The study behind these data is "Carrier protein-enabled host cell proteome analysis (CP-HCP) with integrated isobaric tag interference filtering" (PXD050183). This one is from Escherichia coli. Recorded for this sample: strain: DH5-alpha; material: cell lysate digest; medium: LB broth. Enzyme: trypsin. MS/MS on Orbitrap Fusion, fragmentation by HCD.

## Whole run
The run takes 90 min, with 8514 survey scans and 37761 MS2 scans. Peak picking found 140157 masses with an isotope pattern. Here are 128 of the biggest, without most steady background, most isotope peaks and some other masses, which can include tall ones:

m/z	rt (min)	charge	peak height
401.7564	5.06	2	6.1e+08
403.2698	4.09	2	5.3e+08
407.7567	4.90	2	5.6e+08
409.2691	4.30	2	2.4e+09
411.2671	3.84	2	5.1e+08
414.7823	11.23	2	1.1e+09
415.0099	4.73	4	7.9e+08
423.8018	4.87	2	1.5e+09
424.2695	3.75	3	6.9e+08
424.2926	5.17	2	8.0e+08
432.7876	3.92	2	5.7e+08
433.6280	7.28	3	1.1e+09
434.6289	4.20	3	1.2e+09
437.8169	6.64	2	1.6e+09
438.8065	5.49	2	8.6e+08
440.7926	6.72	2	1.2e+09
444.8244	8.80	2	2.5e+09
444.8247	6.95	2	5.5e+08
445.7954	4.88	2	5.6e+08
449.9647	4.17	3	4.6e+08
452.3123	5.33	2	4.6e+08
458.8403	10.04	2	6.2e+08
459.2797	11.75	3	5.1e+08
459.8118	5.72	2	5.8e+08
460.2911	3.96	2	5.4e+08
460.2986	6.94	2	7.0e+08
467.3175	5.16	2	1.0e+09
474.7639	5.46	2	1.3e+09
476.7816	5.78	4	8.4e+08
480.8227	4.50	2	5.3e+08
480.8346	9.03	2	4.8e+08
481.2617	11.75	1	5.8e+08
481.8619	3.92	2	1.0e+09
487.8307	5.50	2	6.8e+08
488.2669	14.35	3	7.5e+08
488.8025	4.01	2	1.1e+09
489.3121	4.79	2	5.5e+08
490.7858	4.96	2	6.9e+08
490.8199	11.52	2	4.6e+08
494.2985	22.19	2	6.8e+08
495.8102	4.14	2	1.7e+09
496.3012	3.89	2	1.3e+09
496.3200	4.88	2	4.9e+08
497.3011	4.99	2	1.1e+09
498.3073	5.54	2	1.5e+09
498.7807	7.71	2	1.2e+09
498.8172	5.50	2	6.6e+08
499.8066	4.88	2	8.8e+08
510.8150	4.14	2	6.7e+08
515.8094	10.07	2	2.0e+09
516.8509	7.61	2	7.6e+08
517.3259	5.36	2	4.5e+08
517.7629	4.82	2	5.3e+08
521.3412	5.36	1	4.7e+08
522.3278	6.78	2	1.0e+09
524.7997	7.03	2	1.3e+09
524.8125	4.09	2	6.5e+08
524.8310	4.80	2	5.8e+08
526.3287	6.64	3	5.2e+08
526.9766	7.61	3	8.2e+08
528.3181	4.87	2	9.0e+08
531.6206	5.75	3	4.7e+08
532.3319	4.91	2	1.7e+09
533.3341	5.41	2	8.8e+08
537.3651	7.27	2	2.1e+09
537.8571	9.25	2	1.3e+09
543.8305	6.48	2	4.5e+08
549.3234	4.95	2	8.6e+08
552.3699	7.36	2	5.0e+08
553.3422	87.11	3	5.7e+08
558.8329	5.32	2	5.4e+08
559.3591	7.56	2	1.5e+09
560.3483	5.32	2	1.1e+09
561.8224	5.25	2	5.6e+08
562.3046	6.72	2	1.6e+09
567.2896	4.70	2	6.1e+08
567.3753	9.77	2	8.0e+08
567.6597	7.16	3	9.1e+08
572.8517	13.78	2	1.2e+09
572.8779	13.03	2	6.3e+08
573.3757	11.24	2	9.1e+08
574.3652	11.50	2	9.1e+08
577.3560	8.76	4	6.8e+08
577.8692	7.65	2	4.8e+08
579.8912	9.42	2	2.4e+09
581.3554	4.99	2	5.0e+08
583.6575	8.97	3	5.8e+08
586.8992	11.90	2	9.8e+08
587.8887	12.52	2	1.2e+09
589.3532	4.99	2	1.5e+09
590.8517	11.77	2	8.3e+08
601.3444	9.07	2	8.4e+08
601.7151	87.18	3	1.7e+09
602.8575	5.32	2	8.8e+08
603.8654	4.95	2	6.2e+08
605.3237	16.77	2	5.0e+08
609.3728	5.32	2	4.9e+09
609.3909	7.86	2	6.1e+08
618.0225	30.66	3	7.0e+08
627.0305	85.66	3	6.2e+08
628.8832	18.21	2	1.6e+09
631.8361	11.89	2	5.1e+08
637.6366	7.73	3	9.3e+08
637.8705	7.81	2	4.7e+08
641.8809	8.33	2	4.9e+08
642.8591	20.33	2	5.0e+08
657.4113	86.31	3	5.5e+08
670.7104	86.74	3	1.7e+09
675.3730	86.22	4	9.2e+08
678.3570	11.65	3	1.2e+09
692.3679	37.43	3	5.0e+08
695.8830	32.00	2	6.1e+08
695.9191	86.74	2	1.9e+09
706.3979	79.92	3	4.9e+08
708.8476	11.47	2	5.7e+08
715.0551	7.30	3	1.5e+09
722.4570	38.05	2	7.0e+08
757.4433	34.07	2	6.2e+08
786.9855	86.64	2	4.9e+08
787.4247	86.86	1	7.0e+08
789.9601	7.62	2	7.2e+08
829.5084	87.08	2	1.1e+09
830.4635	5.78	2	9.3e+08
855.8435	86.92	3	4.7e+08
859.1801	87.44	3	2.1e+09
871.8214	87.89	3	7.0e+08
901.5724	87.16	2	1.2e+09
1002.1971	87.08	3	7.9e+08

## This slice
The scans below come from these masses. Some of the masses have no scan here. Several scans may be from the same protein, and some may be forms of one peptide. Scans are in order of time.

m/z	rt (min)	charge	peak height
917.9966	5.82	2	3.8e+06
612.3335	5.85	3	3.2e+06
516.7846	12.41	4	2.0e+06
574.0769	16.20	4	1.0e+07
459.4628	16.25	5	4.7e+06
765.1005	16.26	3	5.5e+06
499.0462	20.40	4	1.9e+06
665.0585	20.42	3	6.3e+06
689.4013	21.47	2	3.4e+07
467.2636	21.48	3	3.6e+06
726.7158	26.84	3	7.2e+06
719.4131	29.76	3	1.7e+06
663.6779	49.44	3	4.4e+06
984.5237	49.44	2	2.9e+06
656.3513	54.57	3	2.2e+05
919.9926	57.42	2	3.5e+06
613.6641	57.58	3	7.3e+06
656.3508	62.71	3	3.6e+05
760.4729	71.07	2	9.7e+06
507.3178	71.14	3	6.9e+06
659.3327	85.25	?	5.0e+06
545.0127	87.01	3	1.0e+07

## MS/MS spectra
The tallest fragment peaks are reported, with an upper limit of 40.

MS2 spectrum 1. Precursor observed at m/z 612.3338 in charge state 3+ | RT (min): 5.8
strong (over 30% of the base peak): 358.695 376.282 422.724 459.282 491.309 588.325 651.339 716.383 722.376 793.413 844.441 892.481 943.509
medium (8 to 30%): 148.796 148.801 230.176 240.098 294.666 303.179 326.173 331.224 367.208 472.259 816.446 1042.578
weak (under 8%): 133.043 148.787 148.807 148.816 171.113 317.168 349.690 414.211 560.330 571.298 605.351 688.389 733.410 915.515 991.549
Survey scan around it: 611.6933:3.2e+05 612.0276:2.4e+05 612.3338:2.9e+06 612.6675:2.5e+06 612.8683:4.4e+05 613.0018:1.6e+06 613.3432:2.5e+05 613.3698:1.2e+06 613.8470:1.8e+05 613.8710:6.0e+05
Peak assignments: 844.441 [b5]; 793.413 [y5]; 376.282 [y1]; 651.339 [y3]; 722.376 [y4]; 588.325 [b3]; 716.383 [b4]; 491.309 [y2]; 943.509 [b6]; 459.282 [b2]; 892.481 [y6]; 326.173 [y3++]; 816.446 [a5]; 1042.578 [b7]; 331.224 [b1]; 915.515 [a6]; 991.549 [y7]; 560.330 [a3]; 688.389 [a4]; 171.113 [int. VA]; 571.298 [b3-NH3]; 133.043 [Imm-C(cam)]; 317.168 [y3-H2O++]
Proposed peptides:
- [+229.1629]-TQEQQVVAAC[+57.0215]DK[+229.1629], very high

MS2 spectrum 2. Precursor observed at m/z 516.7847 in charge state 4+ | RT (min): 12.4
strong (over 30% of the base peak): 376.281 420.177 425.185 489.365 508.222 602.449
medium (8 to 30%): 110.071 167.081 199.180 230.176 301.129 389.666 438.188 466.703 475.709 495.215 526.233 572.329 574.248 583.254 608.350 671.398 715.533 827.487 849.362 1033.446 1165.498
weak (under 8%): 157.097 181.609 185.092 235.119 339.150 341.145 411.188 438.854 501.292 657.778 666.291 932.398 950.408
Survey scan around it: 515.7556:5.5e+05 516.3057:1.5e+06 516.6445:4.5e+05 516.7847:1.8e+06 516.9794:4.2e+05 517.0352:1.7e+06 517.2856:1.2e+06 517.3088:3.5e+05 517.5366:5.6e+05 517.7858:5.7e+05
Peak assignments: 602.449 [y3]; 420.177 [b3-H2O]; 425.185 [b7++]; 583.254 [b10++]; 389.666 [b6++]; 466.703 [b8-H2O++]; 574.248 [b10-H2O++]; 715.533 [y4]; 167.081 [int. PS-H2O]; 475.709 [b8++]; 438.188 [b3]; 1165.498 [b10]; 301.129 [b2]; 1033.446 [b9-H2O]; 849.362 [b7]; 110.071 [Imm-H]; 526.233 [b9++]; 666.291 [b12-H2O++]; 185.092 [int. PS]; 157.097 [int. PS-CO]; 235.119 [int. HP]; 341.145 [int. PQD]; 950.408 [b8]; 932.398 [b8-H2O]
Proposed peptides:
- HYHPQDATTNPSLLLK[+229.1629], very high

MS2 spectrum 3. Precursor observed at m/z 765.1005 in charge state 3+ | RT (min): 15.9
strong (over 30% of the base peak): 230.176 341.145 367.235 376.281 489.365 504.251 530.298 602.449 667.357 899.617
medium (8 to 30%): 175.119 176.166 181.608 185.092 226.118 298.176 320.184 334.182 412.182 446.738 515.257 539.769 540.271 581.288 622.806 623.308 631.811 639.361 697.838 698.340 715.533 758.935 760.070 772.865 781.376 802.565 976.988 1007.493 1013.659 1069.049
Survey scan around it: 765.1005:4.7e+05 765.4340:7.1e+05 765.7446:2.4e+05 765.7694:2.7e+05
Against scan 2, this peptide measures about 229.17 Da heavier. Shared peaks include scan 2's y3 and y4. Moved by the same mass, divided by the ion's charge: that scan's b2 to 530.298, b3 to 667.357, b6++ to 504.251, b7++ to 539.769, b10++ to 697.838.
Peak assignments: 667.357 [b3]; 376.281 [y1]; 489.365 [y2]; 899.617 [y6]; 602.449 [y3]; 530.298 [b2]; 504.251 [b6++]; 367.235 [b1]; 341.145 [int. PQD]; 581.288 [b8-H2O++]; 639.361 [a3]; 540.271 [b7++ isotope]; 802.565 [y5]; 539.769 [b7++]; 715.533 [y4]; 334.182 [b3++]; 698.340 [b10++ isotope]; 226.118 [int. PQ]; 697.838 [b10++]; 1007.493 [b6]; 298.176 [int. PSL]; 781.376 [b12-NH3++]; 446.738 [b5++]; 1013.659 [y7]; 185.092 [int. PS]; 631.811 [b9-H2O++]
Proposed peptides:
- [+229.1629]-HYHPQDATTNPSLLLK[+229.1629], very high

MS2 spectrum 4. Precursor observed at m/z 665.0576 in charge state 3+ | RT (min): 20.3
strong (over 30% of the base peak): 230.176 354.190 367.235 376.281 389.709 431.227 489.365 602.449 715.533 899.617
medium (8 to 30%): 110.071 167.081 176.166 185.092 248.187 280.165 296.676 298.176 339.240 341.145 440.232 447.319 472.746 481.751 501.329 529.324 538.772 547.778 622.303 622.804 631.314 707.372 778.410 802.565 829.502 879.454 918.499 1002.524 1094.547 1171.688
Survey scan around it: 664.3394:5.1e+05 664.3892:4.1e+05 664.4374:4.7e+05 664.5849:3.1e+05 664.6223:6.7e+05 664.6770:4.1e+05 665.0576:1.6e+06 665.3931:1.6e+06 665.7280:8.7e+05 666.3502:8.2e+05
Compared with scan 2, this peptide measures about 70.96 Da lighter. Shared peaks include scan 2's y3 and y4. Moved by the same mass, divided by the ion's charge: scan 2's b3 to 367.235 (b1 here), b6++ to 354.190 (b4++ here), b7 to 778.410 (b5 here), b7++ to 389.709 (b5++ here), b8 to 879.454 (b6 here).
Peak assignments: 376.281 [y1]; 489.365 [y2]; 367.235 [b1]; 602.449 [y3]; 354.190 [b4++]; 389.709 [b5++]; 715.533 [y4]; 431.227 [b6-H2O++]; 899.617 [y6]; 707.372 [b4]; 1094.547 [b8]; 778.410 [b5]; 802.565 [y5]; 481.751 [b7-H2O++]; 538.772 [b8-H2O++]; 547.778 [b8++]; 185.092 [int. PS]; 440.232 [b6++]; 167.081 [int. PS-H2O]; 110.071 [Imm-H]; 879.454 [b6]; 341.145 [int. PQD]; 298.176 [int. PSL]; 280.165 [int. PSL-H2O]; 296.676 [b3++]; 339.240 [a1]; 631.314 [b10-NH3++]
Proposed peptides:
- [+229.1629]-HPQDATTNPSLLLK[+229.1629], very high

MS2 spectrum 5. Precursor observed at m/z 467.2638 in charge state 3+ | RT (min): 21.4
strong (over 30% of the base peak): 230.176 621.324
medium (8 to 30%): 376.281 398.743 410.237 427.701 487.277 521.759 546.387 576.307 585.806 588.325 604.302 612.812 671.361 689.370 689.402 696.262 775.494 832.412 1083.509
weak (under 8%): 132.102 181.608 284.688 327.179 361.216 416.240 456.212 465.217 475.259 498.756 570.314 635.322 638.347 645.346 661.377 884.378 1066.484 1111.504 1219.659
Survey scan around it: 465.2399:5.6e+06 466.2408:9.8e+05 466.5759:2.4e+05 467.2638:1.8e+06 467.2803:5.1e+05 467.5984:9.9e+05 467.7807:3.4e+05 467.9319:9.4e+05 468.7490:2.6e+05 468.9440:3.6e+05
Peak assignments: 546.387 [y3]; 398.743 [y5++]; 376.281 [y1]; 604.302 [b3]; 576.307 [a3]; 475.259 [b2]; 361.216 [b1]
Proposed peptides:
- [+229.1629]-MNELDGIK[+229.1629] with a sodium ion in place of a proton (+21.982 Da); the site is not settled, high

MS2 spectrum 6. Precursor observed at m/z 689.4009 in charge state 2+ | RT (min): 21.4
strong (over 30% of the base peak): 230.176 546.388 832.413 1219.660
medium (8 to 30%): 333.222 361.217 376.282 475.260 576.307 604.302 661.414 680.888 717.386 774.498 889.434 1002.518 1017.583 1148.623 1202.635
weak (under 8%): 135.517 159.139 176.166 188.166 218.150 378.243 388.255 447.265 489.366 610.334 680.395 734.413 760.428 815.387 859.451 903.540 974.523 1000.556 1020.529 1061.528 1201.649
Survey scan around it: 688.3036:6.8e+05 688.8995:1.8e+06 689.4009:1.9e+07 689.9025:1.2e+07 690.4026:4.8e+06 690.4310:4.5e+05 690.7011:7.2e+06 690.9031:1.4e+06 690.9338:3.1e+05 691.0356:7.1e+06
Against scan 5, this peptide measures about 21.98 Da lighter. Recurring here: that scan's b1, b2, b3, y1 and y3.
Peak assignments: 546.388 [y3]; 832.413 [b5]; 376.282 [y1]; 604.302 [b3]; 889.434 [b6]; 361.217 [b1]; 1017.583 [y7]; 680.888 [parent-NH3++]; 661.414 [y4]; 1002.518 [b7]; 774.498 [y5]; 333.222 [a1]; 717.386 [b4]; 576.307 [a3]; 475.260 [b2]; 680.395 [parent-H2O++]; 974.523 [a7]; 903.540 [y6]; 489.366 [y2]; 447.265 [a2]; 815.387 [b5-NH3]; 1000.556 [y7-NH3]
Proposed peptides:
- [+229.1629]-MNELDGIK[+229.1629], very high

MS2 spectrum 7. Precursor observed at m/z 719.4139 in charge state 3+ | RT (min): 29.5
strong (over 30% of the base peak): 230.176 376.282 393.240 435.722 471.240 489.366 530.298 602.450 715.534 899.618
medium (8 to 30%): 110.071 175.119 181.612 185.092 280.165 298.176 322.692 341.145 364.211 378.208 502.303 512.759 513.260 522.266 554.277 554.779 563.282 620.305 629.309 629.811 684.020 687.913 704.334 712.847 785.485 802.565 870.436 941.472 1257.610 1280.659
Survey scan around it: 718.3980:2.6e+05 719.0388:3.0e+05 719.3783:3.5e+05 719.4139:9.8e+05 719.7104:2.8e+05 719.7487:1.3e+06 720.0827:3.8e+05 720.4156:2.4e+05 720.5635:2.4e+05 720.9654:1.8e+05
Against scan 2, the neutral mass is about 92.11 Da heavier. Shared peaks include scan 2's y3 and y4. Moved by the same mass, divided by the ion's charge: scan 2's b2 to 393.240 (b1 here), b3 to 530.298 (b2 here), b6++ to 435.722 (b5++ here), b7 to 941.472 (b6 here), b7++ to 471.240 (b6++ here).
Peak assignments: 530.298 [b2]; 376.282 [y1]; 489.366 [y2]; 602.450 [y3]; 435.722 [b5++]; 899.618 [y6]; 471.240 [b6++]; 715.534 [y4]; 393.240 [b1]; 513.260 [b7-NH3++]; 512.759 [b7-H2O++]; 802.565 [y5]; 110.071 [Imm-H]; 378.208 [b4++]; 502.303 [a2]; 629.811 [b9++ isotope]; 341.145 [int. PQD]; 629.309 [b9++]; 1257.610 [b9]; 870.436 [b5]; 712.847 [b11-NH3++]; 563.282 [b8-H2O++]; 298.176 [int. PSL]; 185.092 [int. PS]; 620.305 [b9-H2O++]; 280.165 [int. PSL-H2O]; 941.472 [b6]
Proposed peptides:
- [+229.1629]-YHPQDATTNPSLLLK[+229.1629], very high

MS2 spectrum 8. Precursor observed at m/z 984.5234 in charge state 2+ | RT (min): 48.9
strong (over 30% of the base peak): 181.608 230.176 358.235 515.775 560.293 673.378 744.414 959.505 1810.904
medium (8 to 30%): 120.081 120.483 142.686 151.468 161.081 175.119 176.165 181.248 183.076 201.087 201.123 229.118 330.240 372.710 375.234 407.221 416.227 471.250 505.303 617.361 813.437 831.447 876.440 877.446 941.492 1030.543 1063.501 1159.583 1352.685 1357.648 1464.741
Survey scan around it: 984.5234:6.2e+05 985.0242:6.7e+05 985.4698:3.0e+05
Peak assignments: 877.446 [y8 isotope]; 120.081 [Imm-F]; 175.119 [y1]; 505.303 [b2]; 617.361 [y5]; 375.234 [y3]; 876.440 [y8]
Proposed peptides:
- [+229.1629]-QFTTVVADSGDIESIR as its M+1 isotope, high

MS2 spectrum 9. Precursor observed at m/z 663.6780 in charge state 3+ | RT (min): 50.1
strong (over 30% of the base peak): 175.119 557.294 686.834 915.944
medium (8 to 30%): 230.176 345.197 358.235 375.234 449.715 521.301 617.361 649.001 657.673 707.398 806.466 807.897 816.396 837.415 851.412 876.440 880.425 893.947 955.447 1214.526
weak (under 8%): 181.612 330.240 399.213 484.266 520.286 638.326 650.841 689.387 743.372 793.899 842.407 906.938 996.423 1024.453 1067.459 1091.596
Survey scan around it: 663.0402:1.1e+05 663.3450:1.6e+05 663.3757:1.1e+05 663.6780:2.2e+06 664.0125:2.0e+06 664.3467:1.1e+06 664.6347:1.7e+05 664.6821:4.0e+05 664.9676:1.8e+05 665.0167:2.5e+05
Peak assignments: 175.119 [y1]; 617.361 [y5]; 876.440 [y8]; 657.673 [parent-H2O+++]; 375.234 [y3]; 707.398 [b4]; 816.396 [y15++]; 806.466 [b5]; 689.387 [b4-H2O]; 1067.459 [y10-NH3]; 996.423 [y9-NH3]
Proposed peptides:
- [+229.1629]-QFTTVVADSGDIESIR with a sodium ion in place of a proton (+21.982 Da); the site is not settled, low

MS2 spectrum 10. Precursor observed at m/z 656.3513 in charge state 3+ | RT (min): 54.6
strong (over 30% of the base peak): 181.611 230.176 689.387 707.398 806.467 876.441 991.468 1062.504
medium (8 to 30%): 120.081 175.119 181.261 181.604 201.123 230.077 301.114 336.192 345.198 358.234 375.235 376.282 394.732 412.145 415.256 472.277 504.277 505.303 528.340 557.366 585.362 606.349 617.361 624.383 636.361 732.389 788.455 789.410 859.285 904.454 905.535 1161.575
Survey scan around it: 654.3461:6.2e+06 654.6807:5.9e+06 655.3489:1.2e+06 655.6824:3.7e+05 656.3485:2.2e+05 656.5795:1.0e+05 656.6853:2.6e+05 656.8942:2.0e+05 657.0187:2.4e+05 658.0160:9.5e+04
Peak assignments: 707.398 [b4]; 806.467 [b5]; 689.387 [b4-H2O]; 991.468 [y9]; 1062.504 [y10]; 876.441 [y8]; 617.361 [y5]; 175.119 [y1]; 905.535 [b6]; 606.349 [b3]; 120.081 [Imm-F]; 375.235 [y3]; 789.410 [y7]; 201.123 [int. TV]; 504.277 [y4]; 1161.575 [y11]; 788.455 [b5-H2O]; 732.389 [y6]; 505.303 [b2]
Proposed peptides:
- [+229.1629]-QFTTVVADSGDIESIR, very high

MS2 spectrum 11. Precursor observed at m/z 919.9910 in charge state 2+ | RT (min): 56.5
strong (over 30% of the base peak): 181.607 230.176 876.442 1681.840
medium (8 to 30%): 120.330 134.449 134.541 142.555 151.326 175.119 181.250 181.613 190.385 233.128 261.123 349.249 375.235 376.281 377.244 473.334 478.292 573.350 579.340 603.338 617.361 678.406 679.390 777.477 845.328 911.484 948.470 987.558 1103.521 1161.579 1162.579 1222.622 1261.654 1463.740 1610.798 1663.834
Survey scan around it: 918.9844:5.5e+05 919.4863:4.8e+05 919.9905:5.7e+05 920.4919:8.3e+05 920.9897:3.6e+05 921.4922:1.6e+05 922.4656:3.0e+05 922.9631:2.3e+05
Relative to scan 10, the neutral mass is about 128.06 Da lighter. Shared peaks include that scan's y1, y3, y5, y8 and y11. Moved by the same mass: scan 10's b2 to 377.244 (b1 here), b3 to 478.292 (b2 here), b4 to 579.340 (b3 here), b5 to 678.406 (b4 here), b6 to 777.477 (b5 here).
Peak assignments: 876.442 [y8]; 617.361 [y5]; 1162.579 [y11 isotope]; 175.119 [y1]; 678.406 [b4]; 478.292 [b2]; 375.235 [y3]; 1161.579 [y11]; 777.477 [b5]; 377.244 [b1]; 1222.622 [b10]; 579.340 [b3]; 349.249 [a1]; 911.484 [parent-NH3++]
Proposed peptides:
- [+229.1629]-FTTVVADSGDIESIR, very high

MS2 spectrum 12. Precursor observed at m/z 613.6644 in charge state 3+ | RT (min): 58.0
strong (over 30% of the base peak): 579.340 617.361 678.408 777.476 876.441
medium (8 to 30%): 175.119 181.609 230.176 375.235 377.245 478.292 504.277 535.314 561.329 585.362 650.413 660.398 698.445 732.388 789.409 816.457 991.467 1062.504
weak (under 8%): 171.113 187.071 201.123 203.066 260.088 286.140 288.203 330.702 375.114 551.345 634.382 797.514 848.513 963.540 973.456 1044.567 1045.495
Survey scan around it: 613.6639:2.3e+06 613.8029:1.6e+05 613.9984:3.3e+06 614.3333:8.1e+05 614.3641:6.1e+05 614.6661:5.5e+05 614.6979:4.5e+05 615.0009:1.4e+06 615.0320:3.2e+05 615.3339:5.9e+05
Same neutral mass as scan 11, at another charge, but 2 min later. Recurring here: that scan's b4, b5, y1, y3, y5 and y8.
Peak assignments: 678.408 [b4]; 617.361 [y5]; 777.476 [b5]; 876.441 [y8]; 789.409 [y7]; 504.277 [y4]; 991.467 [y9]; 375.235 [y3]; 175.119 [y1]; 1062.504 [y10]; 660.398 [b4-H2O]; 732.388 [y6]; 260.088 [int. DSG]; 288.203 [y2]; 171.113 [int. VA]; 286.140 [int. VAD]; 963.540 [b7]; 187.071 [int. AD]; 848.513 [b6]; 375.114 [int. DSGD]; 201.123 [int. TV]; 973.456 [y9-H2O]; 203.066 [int. DS]
Proposed peptides:
- [+229.1629]-FTTVVADSGDIESIR, very high

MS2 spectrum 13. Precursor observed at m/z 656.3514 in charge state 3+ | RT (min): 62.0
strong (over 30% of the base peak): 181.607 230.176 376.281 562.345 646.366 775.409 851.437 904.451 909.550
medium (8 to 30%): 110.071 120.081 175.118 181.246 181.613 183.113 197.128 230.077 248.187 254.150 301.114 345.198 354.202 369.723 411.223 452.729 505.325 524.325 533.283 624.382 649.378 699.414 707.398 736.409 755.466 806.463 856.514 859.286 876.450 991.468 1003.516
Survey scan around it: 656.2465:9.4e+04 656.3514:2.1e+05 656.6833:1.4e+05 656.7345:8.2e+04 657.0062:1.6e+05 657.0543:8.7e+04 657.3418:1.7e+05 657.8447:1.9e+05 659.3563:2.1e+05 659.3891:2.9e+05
Same precursor as scan 10, but 7 min later. The peaks in common include that scan's b4, b5, y1, y8 and y9.
Peak assignments: 175.118 [y1]; 876.450 [y8]; 707.398 [b4]; 120.081 [Imm-F]; 991.468 [y9]; 806.463 [b5]
Proposed peptides:
- [+229.1629]-QFTTVVADSGDIESIR, high

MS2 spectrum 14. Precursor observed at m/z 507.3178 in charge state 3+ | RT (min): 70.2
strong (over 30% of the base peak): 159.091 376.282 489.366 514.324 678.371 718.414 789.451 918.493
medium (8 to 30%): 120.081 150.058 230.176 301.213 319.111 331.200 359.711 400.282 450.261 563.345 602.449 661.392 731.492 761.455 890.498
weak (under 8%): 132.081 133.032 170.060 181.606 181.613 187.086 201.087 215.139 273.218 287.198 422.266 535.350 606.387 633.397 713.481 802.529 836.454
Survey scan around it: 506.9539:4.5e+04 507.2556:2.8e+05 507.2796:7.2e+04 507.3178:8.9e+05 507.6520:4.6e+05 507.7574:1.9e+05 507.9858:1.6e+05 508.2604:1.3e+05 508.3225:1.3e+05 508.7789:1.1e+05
Peak assignments: 489.366 [y2]; 376.282 [y1]; 514.324 [b3]; 718.414 [b5]; 918.493 [b7]; 789.451 [b6]; 120.081 [Imm-F]; 602.449 [y3]; 661.392 [b4]; 400.282 [b2]; 890.498 [a7]; 301.213 [b1]; 731.492 [y4]; 761.455 [a6]; 633.397 [a4]; 201.087 [int. AE]; 713.481 [y4-H2O]; 273.218 [a1]; 802.529 [y5]
Proposed peptides:
- [+229.1629]-AVNFGAEILK[+229.1629], very high

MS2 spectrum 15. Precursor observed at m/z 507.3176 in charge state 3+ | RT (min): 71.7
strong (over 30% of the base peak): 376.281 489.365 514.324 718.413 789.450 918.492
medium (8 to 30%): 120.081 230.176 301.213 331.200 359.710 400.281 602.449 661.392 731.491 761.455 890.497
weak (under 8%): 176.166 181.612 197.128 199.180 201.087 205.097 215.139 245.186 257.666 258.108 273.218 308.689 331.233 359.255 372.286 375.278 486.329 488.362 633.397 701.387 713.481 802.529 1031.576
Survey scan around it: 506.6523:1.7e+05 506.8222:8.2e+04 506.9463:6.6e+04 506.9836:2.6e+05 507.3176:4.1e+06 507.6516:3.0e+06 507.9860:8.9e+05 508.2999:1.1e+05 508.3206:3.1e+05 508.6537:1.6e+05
Same precursor as scan 14, but 2 min later. The peaks in common include that scan's b5, b6, b7, y1, y2, y3, y4 and y5.
Peak assignments: 489.365 [y2]; 376.281 [y1]; 514.324 [b3]; 918.492 [b7]; 718.413 [b5]; 789.450 [b6]; 120.081 [Imm-F]; 602.449 [y3]; 400.281 [b2]; 661.392 [b4]; 761.455 [a6]; 731.491 [y4]; 301.213 [b1]; 890.497 [a7]; 633.397 [a4]; 201.087 [int. AE]; 713.481 [y4-H2O]; 273.218 [a1]; 372.286 [a2]; 486.329 [a3]; 701.387 [b5-NH3]; 802.529 [y5]; 245.186 [y2++]; 1031.576 [b8]; 205.097 [int. FG]; 359.255 [y1-NH3]
Proposed peptides:
- [+229.1629]-AVNFGAEILK[+229.1629], very high

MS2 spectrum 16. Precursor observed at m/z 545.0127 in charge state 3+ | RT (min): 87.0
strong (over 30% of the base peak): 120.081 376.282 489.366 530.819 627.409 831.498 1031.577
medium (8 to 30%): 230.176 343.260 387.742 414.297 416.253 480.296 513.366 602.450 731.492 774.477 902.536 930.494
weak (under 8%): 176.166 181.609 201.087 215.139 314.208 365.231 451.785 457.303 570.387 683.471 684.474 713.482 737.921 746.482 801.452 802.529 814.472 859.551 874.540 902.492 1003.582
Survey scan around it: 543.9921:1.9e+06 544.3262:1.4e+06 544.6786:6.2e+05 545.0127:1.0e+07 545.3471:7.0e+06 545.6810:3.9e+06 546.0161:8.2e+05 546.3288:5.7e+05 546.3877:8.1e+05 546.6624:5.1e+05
Against scan 14, this peptide measures about 113.08 Da heavier. The peaks in common include that scan's y1, y2, y3, y4 and y5. Moved by the same mass: that scan's b1 to 414.297 (b2 here), b2 to 513.366 (b3 here), b3 to 627.409 (b4 here), b4 to 774.477 (b5 here), b5 to 831.498 (b6 here).
Peak assignments: 489.366 [y2]; 627.409 [b4]; 376.282 [y1]; 120.081 [Imm-F]; 1031.577 [b8]; 831.498 [b6]; 602.450 [y3]; 513.366 [b3]; 414.297 [b2]; 731.492 [y4]; 902.536 [b7]; 774.477 [b5]; 343.260 [b1]; 201.087 [int. AE]; 1003.582 [a8]; 746.482 [a5]; 802.529 [y5]; 814.472 [b6-NH3]; 713.482 [y4-H2O]; 874.540 [a7]; 859.551 [y6]
Proposed peptides:
- [+229.1629]-LAVNFGAEILK[+229.1629], very high

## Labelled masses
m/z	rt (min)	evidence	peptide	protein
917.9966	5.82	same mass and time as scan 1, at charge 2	[+229.1629]-TQEQQVVAAC[+57.0215]DK[+229.1629]	talA
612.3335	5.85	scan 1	[+229.1629]-TQEQQVVAAC[+57.0215]DK[+229.1629]	talA
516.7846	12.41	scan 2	HYHPQDATTNPSLLLK[+229.1629]	talA
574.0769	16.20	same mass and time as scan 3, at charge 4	[+229.1629]-HYHPQDATTNPSLLLK[+229.1629]	talA
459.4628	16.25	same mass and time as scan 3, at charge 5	[+229.1629]-HYHPQDATTNPSLLLK[+229.1629]	talA
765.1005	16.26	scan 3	[+229.1629]-HYHPQDATTNPSLLLK[+229.1629]	talA
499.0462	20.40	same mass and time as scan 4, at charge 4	[+229.1629]-HPQDATTNPSLLLK[+229.1629]	talA
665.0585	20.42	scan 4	[+229.1629]-HPQDATTNPSLLLK[+229.1629]	talA
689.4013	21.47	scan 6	[+229.1629]-MNELDGIK[+229.1629]	talA
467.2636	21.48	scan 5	[+229.1629]-MNELDGIK[+229.1629] with a sodium ion in place of a proton (+21.982 Da); the site is not settled	talA
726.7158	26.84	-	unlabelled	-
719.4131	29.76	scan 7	[+229.1629]-YHPQDATTNPSLLLK[+229.1629]	talA
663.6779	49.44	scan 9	[+229.1629]-QFTTVVADSGDIESIR + a sodium ion in place of a proton (+21.982 Da) (site open) (only a guess)	talA, if the peptide is right
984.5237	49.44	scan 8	[+229.1629]-QFTTVVADSGDIESIR as its M+1 isotope	talA
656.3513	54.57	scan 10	[+229.1629]-QFTTVVADSGDIESIR	talA
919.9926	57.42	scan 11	[+229.1629]-FTTVVADSGDIESIR	talA
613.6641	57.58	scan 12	[+229.1629]-FTTVVADSGDIESIR	talA
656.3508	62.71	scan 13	[+229.1629]-QFTTVVADSGDIESIR	talA
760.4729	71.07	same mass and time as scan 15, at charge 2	[+229.1629]-AVNFGAEILK[+229.1629]	talA
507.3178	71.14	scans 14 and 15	[+229.1629]-AVNFGAEILK[+229.1629]	talA
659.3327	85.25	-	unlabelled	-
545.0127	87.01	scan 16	[+229.1629]-LAVNFGAEILK[+229.1629]	talA

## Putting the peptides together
- Scans 1, 2, 3, 4, 5, 6, 7, 8, 10, 11, 12, 13, 14, 15 and 16: 9 peptides of Transaldolase A (talA, P0A869). These scans cover residues 1-40 and 64-86 of its 316 residues. Scan 9 may belong here too.